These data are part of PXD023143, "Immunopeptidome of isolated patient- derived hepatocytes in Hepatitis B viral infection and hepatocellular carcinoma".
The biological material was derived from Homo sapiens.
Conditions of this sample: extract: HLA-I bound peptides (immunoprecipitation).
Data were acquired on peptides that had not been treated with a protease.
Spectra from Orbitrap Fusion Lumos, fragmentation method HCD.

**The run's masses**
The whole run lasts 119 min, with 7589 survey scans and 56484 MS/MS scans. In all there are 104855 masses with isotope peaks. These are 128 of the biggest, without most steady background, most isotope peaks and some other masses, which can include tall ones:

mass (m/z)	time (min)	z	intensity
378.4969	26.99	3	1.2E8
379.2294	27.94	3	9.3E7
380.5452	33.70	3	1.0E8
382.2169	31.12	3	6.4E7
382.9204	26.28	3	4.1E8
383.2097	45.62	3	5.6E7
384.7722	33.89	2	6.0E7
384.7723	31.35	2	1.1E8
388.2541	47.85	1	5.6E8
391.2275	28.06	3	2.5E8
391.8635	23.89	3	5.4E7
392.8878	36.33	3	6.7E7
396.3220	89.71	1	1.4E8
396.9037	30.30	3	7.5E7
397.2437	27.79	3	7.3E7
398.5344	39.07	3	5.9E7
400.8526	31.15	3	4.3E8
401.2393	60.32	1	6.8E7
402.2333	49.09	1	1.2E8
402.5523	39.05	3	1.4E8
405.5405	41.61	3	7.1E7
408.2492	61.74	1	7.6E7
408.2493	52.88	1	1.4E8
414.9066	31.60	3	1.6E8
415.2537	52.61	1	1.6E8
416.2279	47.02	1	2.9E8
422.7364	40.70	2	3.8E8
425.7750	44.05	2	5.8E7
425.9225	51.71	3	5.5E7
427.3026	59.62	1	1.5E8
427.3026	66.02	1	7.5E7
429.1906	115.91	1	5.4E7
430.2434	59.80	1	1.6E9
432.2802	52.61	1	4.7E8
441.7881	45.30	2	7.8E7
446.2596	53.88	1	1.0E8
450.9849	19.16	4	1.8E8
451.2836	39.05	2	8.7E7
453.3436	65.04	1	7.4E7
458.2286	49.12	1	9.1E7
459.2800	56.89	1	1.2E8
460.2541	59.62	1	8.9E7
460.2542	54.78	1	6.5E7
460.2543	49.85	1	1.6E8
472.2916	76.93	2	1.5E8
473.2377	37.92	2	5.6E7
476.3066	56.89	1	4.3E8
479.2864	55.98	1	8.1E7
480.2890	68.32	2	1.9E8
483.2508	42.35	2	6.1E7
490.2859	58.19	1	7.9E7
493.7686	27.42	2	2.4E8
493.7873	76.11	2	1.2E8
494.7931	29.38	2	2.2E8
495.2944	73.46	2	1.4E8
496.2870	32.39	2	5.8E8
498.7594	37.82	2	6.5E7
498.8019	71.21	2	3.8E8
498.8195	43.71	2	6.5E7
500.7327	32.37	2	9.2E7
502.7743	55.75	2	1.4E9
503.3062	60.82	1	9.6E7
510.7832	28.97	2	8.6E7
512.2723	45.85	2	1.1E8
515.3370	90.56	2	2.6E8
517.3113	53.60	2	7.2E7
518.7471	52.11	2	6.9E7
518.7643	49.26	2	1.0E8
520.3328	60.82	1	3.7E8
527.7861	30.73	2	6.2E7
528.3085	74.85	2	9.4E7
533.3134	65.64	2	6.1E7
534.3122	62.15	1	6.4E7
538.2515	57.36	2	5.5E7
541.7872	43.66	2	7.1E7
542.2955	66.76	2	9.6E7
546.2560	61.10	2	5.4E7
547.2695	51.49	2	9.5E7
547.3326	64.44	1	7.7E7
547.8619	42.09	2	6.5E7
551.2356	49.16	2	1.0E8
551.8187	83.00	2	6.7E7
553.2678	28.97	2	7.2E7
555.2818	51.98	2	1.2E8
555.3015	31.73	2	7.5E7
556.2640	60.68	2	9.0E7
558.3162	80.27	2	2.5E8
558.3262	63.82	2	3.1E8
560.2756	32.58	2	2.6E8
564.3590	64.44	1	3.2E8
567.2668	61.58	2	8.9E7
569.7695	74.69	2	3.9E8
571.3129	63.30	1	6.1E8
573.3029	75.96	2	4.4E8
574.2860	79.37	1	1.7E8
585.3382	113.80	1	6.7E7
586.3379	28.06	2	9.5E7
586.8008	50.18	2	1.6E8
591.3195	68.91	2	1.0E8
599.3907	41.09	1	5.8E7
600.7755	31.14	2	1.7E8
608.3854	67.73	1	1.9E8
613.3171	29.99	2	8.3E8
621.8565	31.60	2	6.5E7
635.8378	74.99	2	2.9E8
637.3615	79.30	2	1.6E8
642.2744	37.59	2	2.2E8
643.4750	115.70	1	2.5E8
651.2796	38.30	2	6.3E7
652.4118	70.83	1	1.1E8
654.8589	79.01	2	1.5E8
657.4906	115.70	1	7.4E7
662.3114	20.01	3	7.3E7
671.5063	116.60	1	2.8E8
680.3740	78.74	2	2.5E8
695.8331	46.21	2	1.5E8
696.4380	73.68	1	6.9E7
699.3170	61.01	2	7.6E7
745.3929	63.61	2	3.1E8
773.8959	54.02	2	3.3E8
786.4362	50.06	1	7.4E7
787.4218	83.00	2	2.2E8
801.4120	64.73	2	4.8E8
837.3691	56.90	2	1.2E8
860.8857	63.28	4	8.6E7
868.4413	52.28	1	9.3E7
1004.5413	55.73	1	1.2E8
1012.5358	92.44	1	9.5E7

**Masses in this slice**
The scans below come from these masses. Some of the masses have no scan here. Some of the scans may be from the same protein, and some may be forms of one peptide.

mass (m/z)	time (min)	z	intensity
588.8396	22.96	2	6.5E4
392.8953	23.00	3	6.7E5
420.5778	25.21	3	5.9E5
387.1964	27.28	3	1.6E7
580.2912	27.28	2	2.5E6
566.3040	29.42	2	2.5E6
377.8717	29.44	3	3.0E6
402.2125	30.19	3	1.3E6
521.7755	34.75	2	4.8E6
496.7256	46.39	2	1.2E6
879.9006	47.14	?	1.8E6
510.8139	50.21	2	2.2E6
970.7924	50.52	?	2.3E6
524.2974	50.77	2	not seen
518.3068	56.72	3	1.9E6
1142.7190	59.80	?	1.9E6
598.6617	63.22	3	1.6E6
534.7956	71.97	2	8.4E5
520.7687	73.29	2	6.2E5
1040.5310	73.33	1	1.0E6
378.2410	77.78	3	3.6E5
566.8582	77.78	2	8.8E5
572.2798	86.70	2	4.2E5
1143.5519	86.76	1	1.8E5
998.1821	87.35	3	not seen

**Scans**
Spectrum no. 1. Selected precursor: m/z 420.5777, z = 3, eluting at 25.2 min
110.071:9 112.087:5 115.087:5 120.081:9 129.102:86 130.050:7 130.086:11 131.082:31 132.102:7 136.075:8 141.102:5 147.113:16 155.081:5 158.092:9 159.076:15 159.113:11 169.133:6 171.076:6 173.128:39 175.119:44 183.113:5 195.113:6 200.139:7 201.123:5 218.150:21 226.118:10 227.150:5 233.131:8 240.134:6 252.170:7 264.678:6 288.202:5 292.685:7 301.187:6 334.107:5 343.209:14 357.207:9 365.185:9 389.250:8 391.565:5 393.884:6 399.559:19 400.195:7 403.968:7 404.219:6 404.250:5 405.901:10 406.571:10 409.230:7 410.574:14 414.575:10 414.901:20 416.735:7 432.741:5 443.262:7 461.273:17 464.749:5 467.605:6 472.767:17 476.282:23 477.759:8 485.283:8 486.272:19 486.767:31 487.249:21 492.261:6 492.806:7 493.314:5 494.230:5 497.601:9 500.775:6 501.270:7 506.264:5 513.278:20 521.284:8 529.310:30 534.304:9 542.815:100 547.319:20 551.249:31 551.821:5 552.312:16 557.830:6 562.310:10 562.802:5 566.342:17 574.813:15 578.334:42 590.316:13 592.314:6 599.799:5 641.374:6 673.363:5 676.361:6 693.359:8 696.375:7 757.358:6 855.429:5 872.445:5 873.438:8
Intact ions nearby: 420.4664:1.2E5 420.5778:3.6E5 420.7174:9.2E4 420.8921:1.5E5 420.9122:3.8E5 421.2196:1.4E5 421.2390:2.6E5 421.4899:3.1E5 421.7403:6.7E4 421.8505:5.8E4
Assignments:
175.119 → y1+ +R
288.202 → y2+ +L
389.250 → y3+ +T
476.282 → y4+ +S
547.319 → y5+ +A
676.361 → y6+ +E
416.735 → y7++ +R
391.565 → y10+++ +ALR
159.076 → b2+ +SA
292.685 → b5++ +LRR
357.207 → b6++ +E
486.767 → b9++ +AST
158.092 → y1-NH3+
529.310 → y5-H2O+
486.272 → y8-NH3++
542.815 → y9-NH3++
578.334 → y10-NH3++
696.375 → b6-NH3+
477.759 → b9-H2O++
534.304 → b10-H2O++
131.082 → a2+
414.575 → prec-H2O+++
414.901 → prec-NH3+++
112.087 → imm. R-NH3
Proposed sequence: SALRREASTLR
Probability correct: 99%

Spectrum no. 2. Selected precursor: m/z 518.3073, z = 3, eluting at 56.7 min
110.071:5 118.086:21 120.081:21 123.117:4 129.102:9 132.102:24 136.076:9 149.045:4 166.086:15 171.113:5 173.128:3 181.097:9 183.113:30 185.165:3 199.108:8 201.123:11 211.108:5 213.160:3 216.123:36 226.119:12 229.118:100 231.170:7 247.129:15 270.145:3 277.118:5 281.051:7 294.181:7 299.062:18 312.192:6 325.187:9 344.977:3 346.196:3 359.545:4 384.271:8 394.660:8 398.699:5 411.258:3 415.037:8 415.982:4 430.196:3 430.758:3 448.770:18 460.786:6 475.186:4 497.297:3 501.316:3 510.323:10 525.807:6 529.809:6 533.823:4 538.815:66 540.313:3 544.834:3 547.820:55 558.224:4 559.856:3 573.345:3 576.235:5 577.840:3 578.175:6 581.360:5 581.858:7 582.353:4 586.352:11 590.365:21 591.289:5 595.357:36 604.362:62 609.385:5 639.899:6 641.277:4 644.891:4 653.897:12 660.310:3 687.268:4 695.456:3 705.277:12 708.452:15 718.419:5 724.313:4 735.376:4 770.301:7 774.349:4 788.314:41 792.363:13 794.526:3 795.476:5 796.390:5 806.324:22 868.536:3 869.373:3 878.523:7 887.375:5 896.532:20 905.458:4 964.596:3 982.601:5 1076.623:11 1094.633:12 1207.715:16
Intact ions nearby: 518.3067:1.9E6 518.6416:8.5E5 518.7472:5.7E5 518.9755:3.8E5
Assignments:
118.086 → y1+ +V
247.129 → y2+ +E
346.196 → y3+ +V
384.271 → b3+ +RKV
609.385 → b5+ +PQ
708.452 → b6+ +V
896.532 → b8+ +ST
448.770 → b8++
497.297 → b9++ +P
1094.633 → b10+ +T
547.820 → b10++
1207.715 → b11+ +L
604.362 → b11++
653.897 → b12++ +V
718.419 → b13++ +E
229.118 → y2-H2O+
878.523 → b8-H2O+
1076.623 → b10-H2O+
538.815 → b10-H2O++
595.357 → b11-H2O++
644.891 → b12-H2O++
868.536 → a8+
171.113 → internal TP-CO
181.097 → internal TP-H2O
185.165 → internal LV-CO
199.108 → internal TP
213.160 → internal LV
226.119 → internal PQ
294.181 → internal PTL-H2O
312.192 → internal PTL
325.187 → internal VPQ
411.258 → internal PTLV
Proposed sequence: RKVPQVSTPTLVEV
Probability correct: 99%
Probable co-eluting peptide: M[Oxidation]PETTETVL [z=2] - y1+ 132.102, y2+ 231.170, b4+ 475.186, b5+ 576.235, b6+ 705.277, b7+ 806.324

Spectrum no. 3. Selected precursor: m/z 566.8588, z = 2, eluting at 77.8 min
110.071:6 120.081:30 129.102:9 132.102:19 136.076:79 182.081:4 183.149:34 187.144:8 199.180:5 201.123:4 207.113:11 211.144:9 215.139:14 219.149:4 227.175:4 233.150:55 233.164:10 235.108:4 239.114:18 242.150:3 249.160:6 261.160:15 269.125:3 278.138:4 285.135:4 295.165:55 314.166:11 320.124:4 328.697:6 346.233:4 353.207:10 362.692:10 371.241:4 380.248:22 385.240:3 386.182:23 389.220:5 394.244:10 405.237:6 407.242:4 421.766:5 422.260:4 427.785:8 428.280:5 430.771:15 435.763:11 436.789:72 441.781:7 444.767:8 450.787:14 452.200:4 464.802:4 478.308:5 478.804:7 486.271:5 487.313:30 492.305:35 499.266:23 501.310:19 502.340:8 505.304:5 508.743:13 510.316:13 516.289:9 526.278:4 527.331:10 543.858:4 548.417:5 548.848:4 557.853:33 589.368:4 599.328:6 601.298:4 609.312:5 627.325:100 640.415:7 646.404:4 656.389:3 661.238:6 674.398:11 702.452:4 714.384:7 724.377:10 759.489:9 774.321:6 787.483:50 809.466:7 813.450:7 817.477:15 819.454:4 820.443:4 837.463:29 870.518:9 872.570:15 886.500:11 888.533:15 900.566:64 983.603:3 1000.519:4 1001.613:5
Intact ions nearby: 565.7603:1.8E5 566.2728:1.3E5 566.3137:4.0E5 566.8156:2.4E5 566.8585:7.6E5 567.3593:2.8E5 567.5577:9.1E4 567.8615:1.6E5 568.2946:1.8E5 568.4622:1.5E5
Assignments:
132.102 → y1+ +L
233.150 → y2+ +T
346.233 → y3+ +L
502.340 → y8++
527.331 → b4+
674.398 → b5+ +F
787.483 → b6+ +L
394.244 → b6++
900.566 → b7+ +L
450.787 → b7++
1001.613 → b8+ +T
501.310 → b8++
215.139 → y2-H2O+
269.125 → b2-NH3+
656.389 → b5-H2O+
328.697 → b5-H2O++
385.240 → b6-H2O++
441.781 → b7-H2O++
983.603 → b8-H2O+
492.305 → b8-H2O++
371.241 → a3+
646.404 → a5+
759.489 → a6+
872.570 → a7+
557.853 → prec-H2O++
120.081 → imm. F
Proposed sequence: ERLKFLLTL
Probability correct: 95%
Probable co-eluting peptide: THFLQPIYL [z=2] - b2+ 239.114, y2+ 295.165, b3+ 386.182, b4+ 499.266, y4+ 505.304, b5+ 627.325, b6+ 724.377, b7+ 837.463, b8+ 1000.519

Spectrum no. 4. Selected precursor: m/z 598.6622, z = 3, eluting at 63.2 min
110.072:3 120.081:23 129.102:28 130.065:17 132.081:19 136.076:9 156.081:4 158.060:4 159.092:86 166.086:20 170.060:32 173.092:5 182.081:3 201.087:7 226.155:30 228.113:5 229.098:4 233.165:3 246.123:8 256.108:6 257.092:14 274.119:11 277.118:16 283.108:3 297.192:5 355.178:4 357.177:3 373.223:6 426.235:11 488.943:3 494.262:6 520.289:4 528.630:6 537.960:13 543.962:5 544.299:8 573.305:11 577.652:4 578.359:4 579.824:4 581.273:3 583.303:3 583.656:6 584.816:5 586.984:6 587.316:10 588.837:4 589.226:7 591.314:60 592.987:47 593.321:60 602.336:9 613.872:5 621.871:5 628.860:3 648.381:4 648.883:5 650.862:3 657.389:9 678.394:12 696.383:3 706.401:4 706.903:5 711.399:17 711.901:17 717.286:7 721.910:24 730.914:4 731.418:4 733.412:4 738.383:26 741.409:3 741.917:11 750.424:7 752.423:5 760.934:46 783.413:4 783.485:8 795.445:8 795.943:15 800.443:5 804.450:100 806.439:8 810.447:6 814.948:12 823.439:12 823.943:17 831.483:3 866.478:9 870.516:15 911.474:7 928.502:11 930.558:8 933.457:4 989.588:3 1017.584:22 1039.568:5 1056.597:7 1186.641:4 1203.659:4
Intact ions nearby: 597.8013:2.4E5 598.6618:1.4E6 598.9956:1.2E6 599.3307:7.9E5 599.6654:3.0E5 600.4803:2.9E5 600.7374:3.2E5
Assignments:
166.086 → y1+ +F
494.262 → y4+ +KAE
591.314 → y5+ +P
738.383 → y6+ +F
866.478 → y7+ +K
711.399 → y12++
760.934 → y13++ +V
804.450 → y14++ +S
274.119 → b2+ +WS
800.443 → b7+
928.502 → b8+ +Q
1056.597 → b9+ +K
1203.659 → b10+ +F
602.336 → b10++
650.862 → b11++ +P
750.424 → b13++ +KA
814.948 → b14++ +E
277.118 → y2-H2O+
573.305 → y5-H2O+
752.423 → y13-NH3++
795.445 → y14-H2O++
795.943 → y14-NH3++
256.108 → b2-H2O+
355.178 → b3-H2O+
583.303 → b5-NH3+
696.383 → b6-NH3+
783.413 → b7-NH3+
911.474 → b8-NH3+
1039.568 → b9-NH3+
520.289 → b9-NH3++
1186.641 → b10-NH3+
706.401 → b12-NH3++
741.917 → b13-NH3++
806.439 → b14-NH3++
246.123 → a2+
592.987 → prec-NH3+++
173.092 → internal AE-CO
201.087 → internal AE
226.155 → internal PK
297.192 → internal PKA
373.223 → internal KFP
426.235 → internal PKAE
120.081 → imm. F
159.092 → imm. W
593.321 → prec-NH3+++ 13C
706.903 → b12-NH3++ 13C
711.901 → y12++ 13C
Proposed sequence: WSVARLSQKFPKAEF
Probability correct: 99%

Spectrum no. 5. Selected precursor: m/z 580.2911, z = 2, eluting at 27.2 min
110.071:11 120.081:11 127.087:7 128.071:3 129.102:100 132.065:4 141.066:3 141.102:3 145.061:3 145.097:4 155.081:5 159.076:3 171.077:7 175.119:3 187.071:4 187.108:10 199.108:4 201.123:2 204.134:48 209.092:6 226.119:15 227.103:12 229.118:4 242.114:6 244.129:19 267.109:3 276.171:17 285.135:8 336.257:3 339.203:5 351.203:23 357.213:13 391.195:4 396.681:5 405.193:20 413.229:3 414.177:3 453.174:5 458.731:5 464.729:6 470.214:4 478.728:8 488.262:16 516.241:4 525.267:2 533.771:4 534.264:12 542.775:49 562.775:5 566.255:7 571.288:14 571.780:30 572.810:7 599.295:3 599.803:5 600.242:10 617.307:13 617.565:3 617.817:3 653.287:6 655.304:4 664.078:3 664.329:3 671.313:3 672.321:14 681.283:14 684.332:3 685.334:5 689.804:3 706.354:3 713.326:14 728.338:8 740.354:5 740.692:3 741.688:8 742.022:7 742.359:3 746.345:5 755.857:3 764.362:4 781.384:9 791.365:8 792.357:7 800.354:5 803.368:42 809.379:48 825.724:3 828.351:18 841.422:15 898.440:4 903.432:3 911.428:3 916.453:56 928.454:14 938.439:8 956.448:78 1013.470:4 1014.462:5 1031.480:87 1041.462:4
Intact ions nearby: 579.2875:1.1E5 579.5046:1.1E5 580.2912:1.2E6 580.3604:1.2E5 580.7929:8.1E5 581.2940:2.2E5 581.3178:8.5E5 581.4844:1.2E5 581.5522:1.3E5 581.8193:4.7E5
Assignments:
204.134 → y2+ +KG
351.203 → y3+ +F
488.262 → y4+ +H
617.307 → y5+ +E
746.345 → y6+ +E
803.368 → y7+ +G
916.453 → y8+ +L
458.731 → y8++
1031.480 → y9+ +D
516.241 → y9++
244.129 → b2+ +KD
357.213 → b3+ +L
672.321 → b6+ +GEE
809.379 → b7+ +H
405.193 → b7++
956.448 → b8+ +F
478.728 → b8++
542.775 → b9++ +K
187.108 → y2-NH3+
599.295 → y5-H2O+
728.338 → y6-H2O+
898.440 → y8-H2O+
1013.470 → y9-H2O+
1014.462 → y9-NH3+
226.119 → b2-H2O+
227.103 → b2-NH3+
339.203 → b3-H2O+
525.267 → b5-H2O+
791.365 → b7-H2O+
792.357 → b7-NH3+
396.681 → b7-NH3++
938.439 → b8-H2O+
470.214 → b8-NH3++
533.771 → b9-H2O++
534.264 → b9-NH3++
781.384 → a7+
928.454 → a8+
571.288 → prec-H2O++
571.780 → prec-NH3++
159.076 → internal GE-CO
187.071 → internal GE
201.123 → internal DL-CO
229.118 → internal DL
267.109 → internal EH
276.171 → internal FK
285.135 → internal HF
413.229 → internal HFK
414.177 → internal EHF
453.174 → internal GEEH
110.071 → imm. H
120.081 → imm. F
Proposed sequence: KDLGEEHFKG
Probability correct: 99%

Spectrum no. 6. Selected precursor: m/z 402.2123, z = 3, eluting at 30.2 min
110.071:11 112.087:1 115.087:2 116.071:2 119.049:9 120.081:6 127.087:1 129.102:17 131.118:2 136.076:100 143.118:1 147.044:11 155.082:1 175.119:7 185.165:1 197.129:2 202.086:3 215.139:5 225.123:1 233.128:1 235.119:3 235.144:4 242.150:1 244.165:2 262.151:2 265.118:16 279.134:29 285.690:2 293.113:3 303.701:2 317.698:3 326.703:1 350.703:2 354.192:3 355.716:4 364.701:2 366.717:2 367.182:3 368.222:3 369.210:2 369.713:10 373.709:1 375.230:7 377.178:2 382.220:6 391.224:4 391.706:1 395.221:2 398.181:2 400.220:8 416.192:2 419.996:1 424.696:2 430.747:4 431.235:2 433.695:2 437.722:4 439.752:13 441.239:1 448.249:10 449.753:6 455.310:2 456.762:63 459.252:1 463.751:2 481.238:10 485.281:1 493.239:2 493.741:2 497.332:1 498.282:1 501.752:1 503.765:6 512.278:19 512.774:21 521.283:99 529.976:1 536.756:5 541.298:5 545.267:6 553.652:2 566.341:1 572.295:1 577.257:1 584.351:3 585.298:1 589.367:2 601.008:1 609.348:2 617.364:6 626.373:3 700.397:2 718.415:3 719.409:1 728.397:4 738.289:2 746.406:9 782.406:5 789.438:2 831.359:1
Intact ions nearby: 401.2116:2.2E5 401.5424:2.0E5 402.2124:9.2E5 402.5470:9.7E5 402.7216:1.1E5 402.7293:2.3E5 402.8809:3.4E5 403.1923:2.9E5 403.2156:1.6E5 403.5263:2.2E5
Assignments:
279.134 → y2+ +PY
416.192 → y3+ +H
572.295 → y4+ +R
728.397 → y5+ +R
364.701 → y5++
400.220 → y6++ +A
456.762 → y7++ +I
521.283 → y8++ +E
293.113 → b2+ +YE
789.438 → b6+
395.221 → b6++
463.751 → b7++ +H
512.278 → b8++ +P
398.181 → y3-H2O+
782.406 → y6-NH3+
391.706 → y6-NH3++
448.249 → y7-NH3++
512.774 → y8-NH3++
503.765 → b8-NH3++
265.118 → a2+
235.119 → internal HP
497.332 → internal IARR
110.071 → imm. H
112.087 → imm. R-NH3
136.076 → imm. Y
Proposed sequence: YEIARRHPY
Probability correct: 99%

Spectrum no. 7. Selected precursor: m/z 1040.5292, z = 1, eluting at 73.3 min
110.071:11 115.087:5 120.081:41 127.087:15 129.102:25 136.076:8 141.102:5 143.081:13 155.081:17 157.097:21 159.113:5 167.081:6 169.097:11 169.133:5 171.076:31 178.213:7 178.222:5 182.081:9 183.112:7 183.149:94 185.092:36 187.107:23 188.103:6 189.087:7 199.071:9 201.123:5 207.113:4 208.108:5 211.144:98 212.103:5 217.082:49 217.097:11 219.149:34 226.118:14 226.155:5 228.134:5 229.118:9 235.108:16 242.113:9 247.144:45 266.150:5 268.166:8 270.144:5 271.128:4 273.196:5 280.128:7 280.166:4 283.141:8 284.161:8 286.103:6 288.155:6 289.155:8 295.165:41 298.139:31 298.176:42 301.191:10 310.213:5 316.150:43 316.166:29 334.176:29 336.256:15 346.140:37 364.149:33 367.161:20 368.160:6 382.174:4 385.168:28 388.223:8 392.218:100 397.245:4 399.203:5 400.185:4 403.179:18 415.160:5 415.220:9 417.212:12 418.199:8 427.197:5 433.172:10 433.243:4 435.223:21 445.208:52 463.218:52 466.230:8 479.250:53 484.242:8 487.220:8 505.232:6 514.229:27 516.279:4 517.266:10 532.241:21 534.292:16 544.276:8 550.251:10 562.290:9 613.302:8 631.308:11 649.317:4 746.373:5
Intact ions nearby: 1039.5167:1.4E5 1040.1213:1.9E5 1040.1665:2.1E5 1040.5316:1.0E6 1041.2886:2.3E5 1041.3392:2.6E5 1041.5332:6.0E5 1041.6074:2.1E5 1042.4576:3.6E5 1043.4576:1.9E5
Assignments:
182.081 → y1+ +Y
295.165 → y2+ +L
392.218 → y3+ +P
479.250 → y4+ +S
247.144 → b2+ +VF
334.176 → b3+ +S
463.218 → b4+ +E
562.290 → b5+ +V
649.317 → b6+ +S
746.373 → b7+ +P
445.208 → b4-H2O+
544.276 → b5-H2O+
631.308 → b6-H2O+
219.149 → a2+
435.223 → a4+
534.292 → a5+
266.150 → internal VSP-H2O
280.166 → internal SPL-H2O
284.161 → internal VSP
298.139 → internal SEV-H2O
298.176 → internal SPL
316.150 → internal SEV
346.140 → internal FSE-H2O
364.149 → internal FSE
397.245 → internal VSPL
403.179 → internal SEVS
120.081 → imm. F
136.076 → imm. Y
Proposed sequence: VFSEVSPLY
Probability correct: 99%

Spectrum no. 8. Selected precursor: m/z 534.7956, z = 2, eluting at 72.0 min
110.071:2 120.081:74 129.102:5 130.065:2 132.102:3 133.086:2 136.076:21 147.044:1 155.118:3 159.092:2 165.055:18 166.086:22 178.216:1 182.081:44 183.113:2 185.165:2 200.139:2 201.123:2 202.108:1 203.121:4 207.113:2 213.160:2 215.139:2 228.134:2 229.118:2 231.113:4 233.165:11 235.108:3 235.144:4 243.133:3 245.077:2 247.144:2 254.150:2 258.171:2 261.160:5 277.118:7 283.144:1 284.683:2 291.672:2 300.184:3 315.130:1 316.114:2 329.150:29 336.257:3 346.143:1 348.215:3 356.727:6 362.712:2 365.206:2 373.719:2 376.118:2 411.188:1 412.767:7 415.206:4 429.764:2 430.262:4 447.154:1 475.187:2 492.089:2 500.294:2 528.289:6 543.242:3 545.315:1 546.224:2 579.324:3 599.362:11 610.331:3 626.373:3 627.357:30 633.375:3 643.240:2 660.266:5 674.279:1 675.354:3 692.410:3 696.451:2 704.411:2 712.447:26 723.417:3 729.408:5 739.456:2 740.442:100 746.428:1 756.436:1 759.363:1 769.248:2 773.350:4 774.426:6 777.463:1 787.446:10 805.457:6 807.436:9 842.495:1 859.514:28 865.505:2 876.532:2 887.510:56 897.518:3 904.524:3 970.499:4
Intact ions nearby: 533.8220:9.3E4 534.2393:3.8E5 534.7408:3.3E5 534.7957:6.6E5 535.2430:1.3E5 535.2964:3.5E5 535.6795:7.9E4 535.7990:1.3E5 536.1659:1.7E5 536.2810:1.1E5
Assignments:
182.081 → y1+ +Y
329.150 → y2+ +F
897.518 → y7+
415.206 → b4+
528.289 → b5+ +L
627.357 → b6+ +V
740.442 → b7+ +L
887.510 → b8+ +F
610.331 → b6-NH3+
723.417 → b7-NH3+
500.294 → a5+
599.362 → a6+
712.447 → a7+
859.514 → a8+
185.165 → internal LV-CO
213.160 → internal LV
233.165 → internal LF-CO
261.160 → internal LF
120.081 → imm. F
136.076 → imm. Y
Proposed sequence: GNSRLVLFY
Probability correct: 99%

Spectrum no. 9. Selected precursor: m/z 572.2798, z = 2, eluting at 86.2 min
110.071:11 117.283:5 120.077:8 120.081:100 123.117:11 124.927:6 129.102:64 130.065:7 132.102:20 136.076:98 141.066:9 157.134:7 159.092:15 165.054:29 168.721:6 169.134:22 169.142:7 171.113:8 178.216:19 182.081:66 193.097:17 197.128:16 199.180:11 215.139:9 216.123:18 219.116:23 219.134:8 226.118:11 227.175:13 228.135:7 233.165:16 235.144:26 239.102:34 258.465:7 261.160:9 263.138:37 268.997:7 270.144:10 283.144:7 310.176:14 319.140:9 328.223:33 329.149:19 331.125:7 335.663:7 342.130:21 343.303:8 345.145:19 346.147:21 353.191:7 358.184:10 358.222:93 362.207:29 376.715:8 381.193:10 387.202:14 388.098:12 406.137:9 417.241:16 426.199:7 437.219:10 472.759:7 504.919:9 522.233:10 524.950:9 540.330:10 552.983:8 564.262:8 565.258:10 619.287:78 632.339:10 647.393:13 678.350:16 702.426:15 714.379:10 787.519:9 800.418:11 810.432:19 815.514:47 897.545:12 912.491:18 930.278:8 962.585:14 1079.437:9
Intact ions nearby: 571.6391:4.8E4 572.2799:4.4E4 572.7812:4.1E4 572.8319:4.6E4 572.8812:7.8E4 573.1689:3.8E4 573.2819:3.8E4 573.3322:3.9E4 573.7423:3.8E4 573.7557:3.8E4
Assignments:
182.081 → y1+ +Y
239.102 → y2+ +G
522.233 → y4+ +PW
619.287 → y5+ +P
263.138 → b2+ +VY
362.207 → b3+ +V
235.144 → a2+
381.193 → internal PPW
426.199 → internal YVY
136.076 → imm. Y
159.092 → imm. W
Proposed sequence: VYVYPPWGY
Probability correct: 99%

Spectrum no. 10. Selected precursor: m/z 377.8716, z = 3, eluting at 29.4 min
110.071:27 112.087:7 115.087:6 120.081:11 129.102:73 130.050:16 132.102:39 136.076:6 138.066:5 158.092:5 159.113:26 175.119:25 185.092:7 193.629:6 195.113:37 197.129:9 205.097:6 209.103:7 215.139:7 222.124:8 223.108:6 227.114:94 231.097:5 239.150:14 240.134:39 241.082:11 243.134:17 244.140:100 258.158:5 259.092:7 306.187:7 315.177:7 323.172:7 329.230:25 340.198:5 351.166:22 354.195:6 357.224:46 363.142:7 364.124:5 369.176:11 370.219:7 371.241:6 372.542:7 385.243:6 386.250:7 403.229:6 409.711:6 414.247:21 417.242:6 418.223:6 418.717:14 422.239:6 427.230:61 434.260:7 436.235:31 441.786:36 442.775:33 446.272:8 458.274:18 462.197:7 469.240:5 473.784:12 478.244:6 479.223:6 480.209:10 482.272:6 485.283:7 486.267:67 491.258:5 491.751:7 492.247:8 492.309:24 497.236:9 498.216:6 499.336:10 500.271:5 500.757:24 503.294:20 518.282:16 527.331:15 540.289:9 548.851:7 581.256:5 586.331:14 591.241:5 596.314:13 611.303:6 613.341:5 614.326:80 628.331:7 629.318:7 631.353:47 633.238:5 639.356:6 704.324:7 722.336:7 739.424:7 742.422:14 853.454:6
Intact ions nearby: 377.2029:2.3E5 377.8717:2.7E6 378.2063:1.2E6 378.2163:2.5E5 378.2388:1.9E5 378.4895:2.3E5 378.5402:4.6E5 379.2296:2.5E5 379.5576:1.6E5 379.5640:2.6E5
Assignments:
132.102 → y1+ +L
518.282 → y4+ +KEE
244.140 → b2+ +SR
357.224 → b3+ +I
486.267 → b4+ +E
614.326 → b5+ +Q
742.422 → b6+ +K
436.235 → b7++ +E
500.757 → b8++ +E
243.134 → y2-H2O+
500.271 → y4-H2O+
628.331 → y5-H2O+
629.318 → y5-NH3+
227.114 → b2-NH3+
340.198 → b3-NH3+
469.240 → b4-NH3+
596.314 → b5-H2O+
853.454 → b7-H2O+
427.230 → b7-H2O++
491.751 → b8-H2O++
492.247 → b8-NH3++
329.230 → a3+
458.274 → a4+
586.331 → a5+
231.097 → internal EE-CO
241.082 → internal EE-H2O
259.092 → internal EE
112.087 → imm. R-NH3
Proposed sequence: SRIEQKEEL
Probability correct: 95%

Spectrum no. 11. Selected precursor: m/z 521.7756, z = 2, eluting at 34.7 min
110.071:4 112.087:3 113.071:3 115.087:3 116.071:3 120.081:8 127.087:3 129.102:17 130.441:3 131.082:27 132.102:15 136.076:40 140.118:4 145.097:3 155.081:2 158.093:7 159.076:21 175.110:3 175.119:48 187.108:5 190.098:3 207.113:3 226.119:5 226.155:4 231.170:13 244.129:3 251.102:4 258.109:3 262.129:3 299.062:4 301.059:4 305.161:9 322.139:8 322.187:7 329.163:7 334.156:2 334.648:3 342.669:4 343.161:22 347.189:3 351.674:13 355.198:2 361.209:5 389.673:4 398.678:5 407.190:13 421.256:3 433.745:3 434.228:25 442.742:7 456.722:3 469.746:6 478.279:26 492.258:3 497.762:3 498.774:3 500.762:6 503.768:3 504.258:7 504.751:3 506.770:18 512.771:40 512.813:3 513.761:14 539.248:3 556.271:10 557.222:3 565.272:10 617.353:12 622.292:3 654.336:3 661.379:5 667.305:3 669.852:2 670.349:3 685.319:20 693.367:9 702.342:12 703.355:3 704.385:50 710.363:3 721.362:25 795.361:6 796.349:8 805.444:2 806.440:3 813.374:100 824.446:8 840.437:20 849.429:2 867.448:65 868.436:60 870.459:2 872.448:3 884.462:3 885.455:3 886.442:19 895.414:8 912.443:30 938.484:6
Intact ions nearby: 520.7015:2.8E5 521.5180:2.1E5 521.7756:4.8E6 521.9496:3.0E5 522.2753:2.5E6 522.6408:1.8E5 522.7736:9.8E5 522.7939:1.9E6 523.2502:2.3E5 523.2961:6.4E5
Assignments:
175.119 → y1+ +R
322.187 → y2+ +F
421.256 → y3+ +V
478.279 → y4+ +G
361.209 → y6++ +SR
442.742 → y7++ +Y
159.076 → b2+ +SA
322.139 → b3+ +Y
565.272 → b5+ +SR
622.292 → b6+ +G
721.362 → b7+ +V
868.436 → b8+ +F
158.093 → y1-NH3+
305.161 → y2-NH3+
617.353 → y5-NH3+
704.385 → y6-NH3+
867.448 → y7-NH3+
434.228 → y7-NH3++
938.484 → y8-NH3+
469.746 → y8-NH3++
703.355 → b7-H2O+
131.082 → a2+
693.367 → a7+
840.437 → a8+
512.771 → prec-H2O++
251.102 → internal YS
112.087 → imm. R-NH3
120.081 → imm. F
136.076 → imm. Y
Proposed sequence: SAYSRGVFR
Probability correct: 99%
Probable co-eluting peptide: KPESNEQVL [z=2] - y1+ 132.102, b2+ 226.155, y2+ 231.170, b3+ 355.198, b5+ 556.271, b6+ 685.319, b7+ 813.374, b8+ 912.443

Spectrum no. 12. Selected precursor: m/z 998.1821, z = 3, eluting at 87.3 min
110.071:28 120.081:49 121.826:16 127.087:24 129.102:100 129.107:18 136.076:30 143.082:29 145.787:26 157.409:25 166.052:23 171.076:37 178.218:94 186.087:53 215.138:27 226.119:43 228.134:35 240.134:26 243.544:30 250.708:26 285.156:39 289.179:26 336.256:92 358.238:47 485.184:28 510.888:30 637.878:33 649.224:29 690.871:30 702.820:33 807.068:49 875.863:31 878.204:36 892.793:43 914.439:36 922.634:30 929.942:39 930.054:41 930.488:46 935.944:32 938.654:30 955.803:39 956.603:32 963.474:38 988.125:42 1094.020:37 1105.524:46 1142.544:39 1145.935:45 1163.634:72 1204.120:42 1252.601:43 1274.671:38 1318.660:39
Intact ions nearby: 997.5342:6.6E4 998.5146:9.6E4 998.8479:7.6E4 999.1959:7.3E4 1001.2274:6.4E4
Assignments: -
Proposed sequence: unidentified

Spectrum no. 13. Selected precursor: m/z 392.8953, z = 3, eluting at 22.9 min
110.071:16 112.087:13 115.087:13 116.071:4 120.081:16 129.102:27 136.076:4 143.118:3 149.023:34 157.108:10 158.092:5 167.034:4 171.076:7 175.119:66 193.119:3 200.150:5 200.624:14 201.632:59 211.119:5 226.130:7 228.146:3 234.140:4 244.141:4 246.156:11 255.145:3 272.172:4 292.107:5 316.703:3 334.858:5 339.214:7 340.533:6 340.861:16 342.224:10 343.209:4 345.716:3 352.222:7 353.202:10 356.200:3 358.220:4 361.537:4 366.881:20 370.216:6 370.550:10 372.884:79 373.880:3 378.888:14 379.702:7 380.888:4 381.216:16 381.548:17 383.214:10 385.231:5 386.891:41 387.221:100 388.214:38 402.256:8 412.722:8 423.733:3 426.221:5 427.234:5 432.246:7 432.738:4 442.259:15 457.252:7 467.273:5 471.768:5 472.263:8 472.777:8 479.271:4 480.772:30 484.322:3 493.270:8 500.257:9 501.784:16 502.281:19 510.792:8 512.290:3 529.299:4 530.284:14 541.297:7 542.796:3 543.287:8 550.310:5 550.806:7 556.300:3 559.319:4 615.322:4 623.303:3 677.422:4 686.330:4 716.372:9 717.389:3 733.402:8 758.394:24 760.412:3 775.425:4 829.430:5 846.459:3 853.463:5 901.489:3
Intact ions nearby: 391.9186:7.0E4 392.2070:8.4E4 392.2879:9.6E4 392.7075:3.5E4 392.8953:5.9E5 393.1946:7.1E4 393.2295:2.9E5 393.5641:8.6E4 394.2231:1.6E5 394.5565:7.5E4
Assignments:
175.119 → y1+ +R
402.256 → y3+ +AR
201.632 → y3++
467.273 → y7++
510.792 → y8++ +S
340.861 → y8+++
244.141 → b2+ +RS
200.624 → b3++ +R
775.425 → b6+ +FLD
388.214 → b6++
846.459 → b7+ +A
423.733 → b7++
501.784 → b8++ +R
157.108 → y1-H2O+
158.092 → y1-NH3+
385.231 → y3-NH3+
193.119 → y3-NH3++
500.257 → y4-NH3+
760.412 → y6-NH3+
226.130 → b2-H2O+
383.214 → b3-NH3+
529.299 → b4-H2O+
530.284 → b4-NH3+
758.394 → b6-NH3+
379.702 → b6-NH3++
829.430 → b7-NH3+
493.270 → b8-NH3++
386.891 → prec-H2O+++
387.221 → prec-NH3+++
200.150 → internal AR-CO
228.146 → internal AR
112.087 → imm. R-NH3
120.081 → imm. F
502.281 → b8++ 13C
Proposed sequence: RSRFLDARR
Probability correct: 99%

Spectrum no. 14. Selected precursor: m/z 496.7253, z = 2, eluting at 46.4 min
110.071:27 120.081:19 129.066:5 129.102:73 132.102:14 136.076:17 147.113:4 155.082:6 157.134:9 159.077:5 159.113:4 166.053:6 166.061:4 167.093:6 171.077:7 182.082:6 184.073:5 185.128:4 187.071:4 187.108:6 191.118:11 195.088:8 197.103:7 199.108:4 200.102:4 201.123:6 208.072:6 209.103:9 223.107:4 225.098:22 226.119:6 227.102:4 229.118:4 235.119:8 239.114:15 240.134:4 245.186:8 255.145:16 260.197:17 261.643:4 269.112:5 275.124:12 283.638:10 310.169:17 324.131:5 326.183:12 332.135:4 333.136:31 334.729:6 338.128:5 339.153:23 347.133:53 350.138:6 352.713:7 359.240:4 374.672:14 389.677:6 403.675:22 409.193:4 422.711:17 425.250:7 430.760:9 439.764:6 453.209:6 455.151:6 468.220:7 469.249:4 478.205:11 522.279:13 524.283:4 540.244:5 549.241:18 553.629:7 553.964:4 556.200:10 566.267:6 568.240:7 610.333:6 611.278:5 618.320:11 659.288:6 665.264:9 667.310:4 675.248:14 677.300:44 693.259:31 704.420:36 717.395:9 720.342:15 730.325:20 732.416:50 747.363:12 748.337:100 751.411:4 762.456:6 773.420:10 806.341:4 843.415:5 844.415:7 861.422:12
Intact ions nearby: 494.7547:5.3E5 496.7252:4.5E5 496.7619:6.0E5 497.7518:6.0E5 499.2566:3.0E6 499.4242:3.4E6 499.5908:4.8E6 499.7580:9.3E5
Assignments:
677.300 → y5+
339.153 → y5++
806.341 → y6+ +E
403.675 → y6++
187.108 → b2+ +SV
453.209 → b4+ +EH
540.244 → b5+ +S
659.288 → y5-H2O+
159.113 → a2+
110.071 → imm. H
136.076 → imm. Y
Proposed sequence: SVEHSDYR
Probability correct: 30%
Probable co-eluting peptide: HPDQAQAIL [z=2] - y1+ 132.102, b2+ 235.119, y2+ 245.186, b4+ 478.205, b5+ 549.241, b7+ 748.337, b8+ 861.422

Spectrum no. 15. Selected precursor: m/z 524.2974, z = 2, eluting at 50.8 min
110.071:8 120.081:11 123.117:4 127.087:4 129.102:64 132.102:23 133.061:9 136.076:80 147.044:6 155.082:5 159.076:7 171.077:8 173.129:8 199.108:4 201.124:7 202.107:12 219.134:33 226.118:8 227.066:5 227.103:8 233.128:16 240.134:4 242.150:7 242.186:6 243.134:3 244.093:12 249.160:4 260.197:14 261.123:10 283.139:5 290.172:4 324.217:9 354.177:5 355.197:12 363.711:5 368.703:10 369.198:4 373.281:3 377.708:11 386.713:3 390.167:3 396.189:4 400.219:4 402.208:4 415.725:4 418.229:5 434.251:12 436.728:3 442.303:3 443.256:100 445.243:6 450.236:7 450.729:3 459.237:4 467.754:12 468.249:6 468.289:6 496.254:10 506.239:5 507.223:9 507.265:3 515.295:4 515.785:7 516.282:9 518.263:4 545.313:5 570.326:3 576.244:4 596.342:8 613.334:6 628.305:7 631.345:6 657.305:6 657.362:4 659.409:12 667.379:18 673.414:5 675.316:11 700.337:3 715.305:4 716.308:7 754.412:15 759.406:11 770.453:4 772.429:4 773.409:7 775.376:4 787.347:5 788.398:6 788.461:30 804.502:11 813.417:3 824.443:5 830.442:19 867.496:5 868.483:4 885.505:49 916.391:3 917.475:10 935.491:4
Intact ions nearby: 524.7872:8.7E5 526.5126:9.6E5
Assignments:
132.102 → y1+ +L
260.197 → y2+ +K
373.281 → y3+ +L
804.502 → y7+
244.093 → b2+ +DQ
576.244 → b5+ +CKT
675.316 → b6+ +V
788.398 → b7+ +L
242.186 → y2-H2O+
227.066 → b2-NH3+
657.305 → b6-H2O+
450.236 → b8-NH3++
515.295 → prec-H2O++
515.785 → prec-NH3++
516.282 → prec-NH3++ 13C
Proposed sequence: DQCKTVLKL
Probability correct: 90%
Probable co-eluting peptide: YPEKIQASL [z=2] - y2+ 219.134, b2+ 261.123, y3+ 290.172, b3+ 390.167, y4+ 418.229, b4+ 518.263, b5+ 631.345, y6+ 659.409, b6+ 759.406, b7+ 830.442, y8+ 885.505, b8+ 917.475

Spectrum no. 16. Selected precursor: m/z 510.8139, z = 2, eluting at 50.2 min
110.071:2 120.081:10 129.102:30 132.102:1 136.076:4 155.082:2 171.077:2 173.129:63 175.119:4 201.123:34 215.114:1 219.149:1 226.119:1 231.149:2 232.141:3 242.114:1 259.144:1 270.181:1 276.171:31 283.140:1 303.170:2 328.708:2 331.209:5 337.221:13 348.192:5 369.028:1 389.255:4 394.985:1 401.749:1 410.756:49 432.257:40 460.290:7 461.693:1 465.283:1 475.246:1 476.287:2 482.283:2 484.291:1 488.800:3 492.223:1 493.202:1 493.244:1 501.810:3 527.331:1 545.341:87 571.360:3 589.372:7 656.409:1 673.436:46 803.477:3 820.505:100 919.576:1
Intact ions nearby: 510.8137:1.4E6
Assignments:
175.119 → y1+ +R
232.141 → y2+ +G
331.209 → y3+ +V
432.257 → y4+ +T
545.341 → y5+ +I
673.436 → y6+ +K
337.221 → y6++
820.505 → y7+ +F
410.756 → y7++
919.576 → y8+ +V
460.290 → y8++
201.123 → b2+ +TV
348.192 → b3+ +F
476.287 → b4+ +K
589.372 → b5+ +I
215.114 → y2-NH3+
527.331 → y5-H2O+
656.409 → y6-NH3+
328.708 → y6-NH3++
803.477 → y7-NH3+
401.749 → y7-H2O++
571.360 → b5-H2O+
173.129 → a2+
501.810 → prec-H2O++
276.171 → internal FK
389.255 → internal FKI
120.081 → imm. F
Proposed sequence: TVFKITVGR
Probability correct: 99%

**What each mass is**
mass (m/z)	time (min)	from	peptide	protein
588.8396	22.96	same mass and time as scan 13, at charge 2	RSRFLDARR	PBX1 (or a close relative)
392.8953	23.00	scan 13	RSRFLDARR	PBX1 (or a close relative)
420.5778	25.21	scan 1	SALRREASTLR	RTL6
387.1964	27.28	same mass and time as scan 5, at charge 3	KDLGEEHFKG	ALB of Bos taurus, a contaminant
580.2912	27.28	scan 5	KDLGEEHFKG	ALB of Bos taurus, a contaminant
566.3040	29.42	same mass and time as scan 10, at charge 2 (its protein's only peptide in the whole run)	SRIEQKEEL	UBA2 (rests on one peptide)
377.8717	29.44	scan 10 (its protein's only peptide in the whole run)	SRIEQKEEL	UBA2 (rests on one peptide)
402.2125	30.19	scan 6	YEIARRHPY	ALB of Bos taurus, a contaminant
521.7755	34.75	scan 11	SAYSRGVFR	ALB of Bos taurus, a contaminant
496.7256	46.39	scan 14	SVEHSDYR (only a guess)	PBX1, if the peptide is right
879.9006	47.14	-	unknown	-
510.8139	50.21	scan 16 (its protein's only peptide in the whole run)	TVFKITVGR	TAB3 (rests on one peptide)
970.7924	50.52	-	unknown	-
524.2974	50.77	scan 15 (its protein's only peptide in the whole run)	DQCKTVLKL	ATXN10 (rests on one peptide)
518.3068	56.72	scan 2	RKVPQVSTPTLVEV	ALB of Bos taurus, a contaminant
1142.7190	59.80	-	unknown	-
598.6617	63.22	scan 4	WSVARLSQKFPKAEF	ALB of Bos taurus, a contaminant
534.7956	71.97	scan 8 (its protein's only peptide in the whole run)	GNSRLVLFY	CLCN3 (or a close relative) (rests on one peptide)
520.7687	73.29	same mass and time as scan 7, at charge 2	VFSEVSPLY	TBCK
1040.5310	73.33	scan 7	VFSEVSPLY	TBCK
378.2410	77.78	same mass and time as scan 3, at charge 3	ERLKFLLTL	TBCK
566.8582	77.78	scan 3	ERLKFLLTL	TBCK
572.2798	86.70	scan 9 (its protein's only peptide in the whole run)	VYVYPPWGY	SLC6A12 (rests on one peptide)
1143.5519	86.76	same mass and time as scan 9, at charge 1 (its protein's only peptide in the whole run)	VYVYPPWGY	SLC6A12 (rests on one peptide)
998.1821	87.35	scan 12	unknown	-

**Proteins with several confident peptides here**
- Scans 2, 4, 5, 6 and 11: 5 peptides of Albumin (ALB, P02769, Bos taurus), a common contaminant. These scans cover residues 15-23, 36-45, 163-171, 237-251 and 436-449 of its 607 residues.
- Scans 3 and 7: 2 peptides of TBC domain-containing protein kinase-like protein (TBCK, Q8TEA7). These scans cover residues 211-219 and 272-280 of its 893 residues.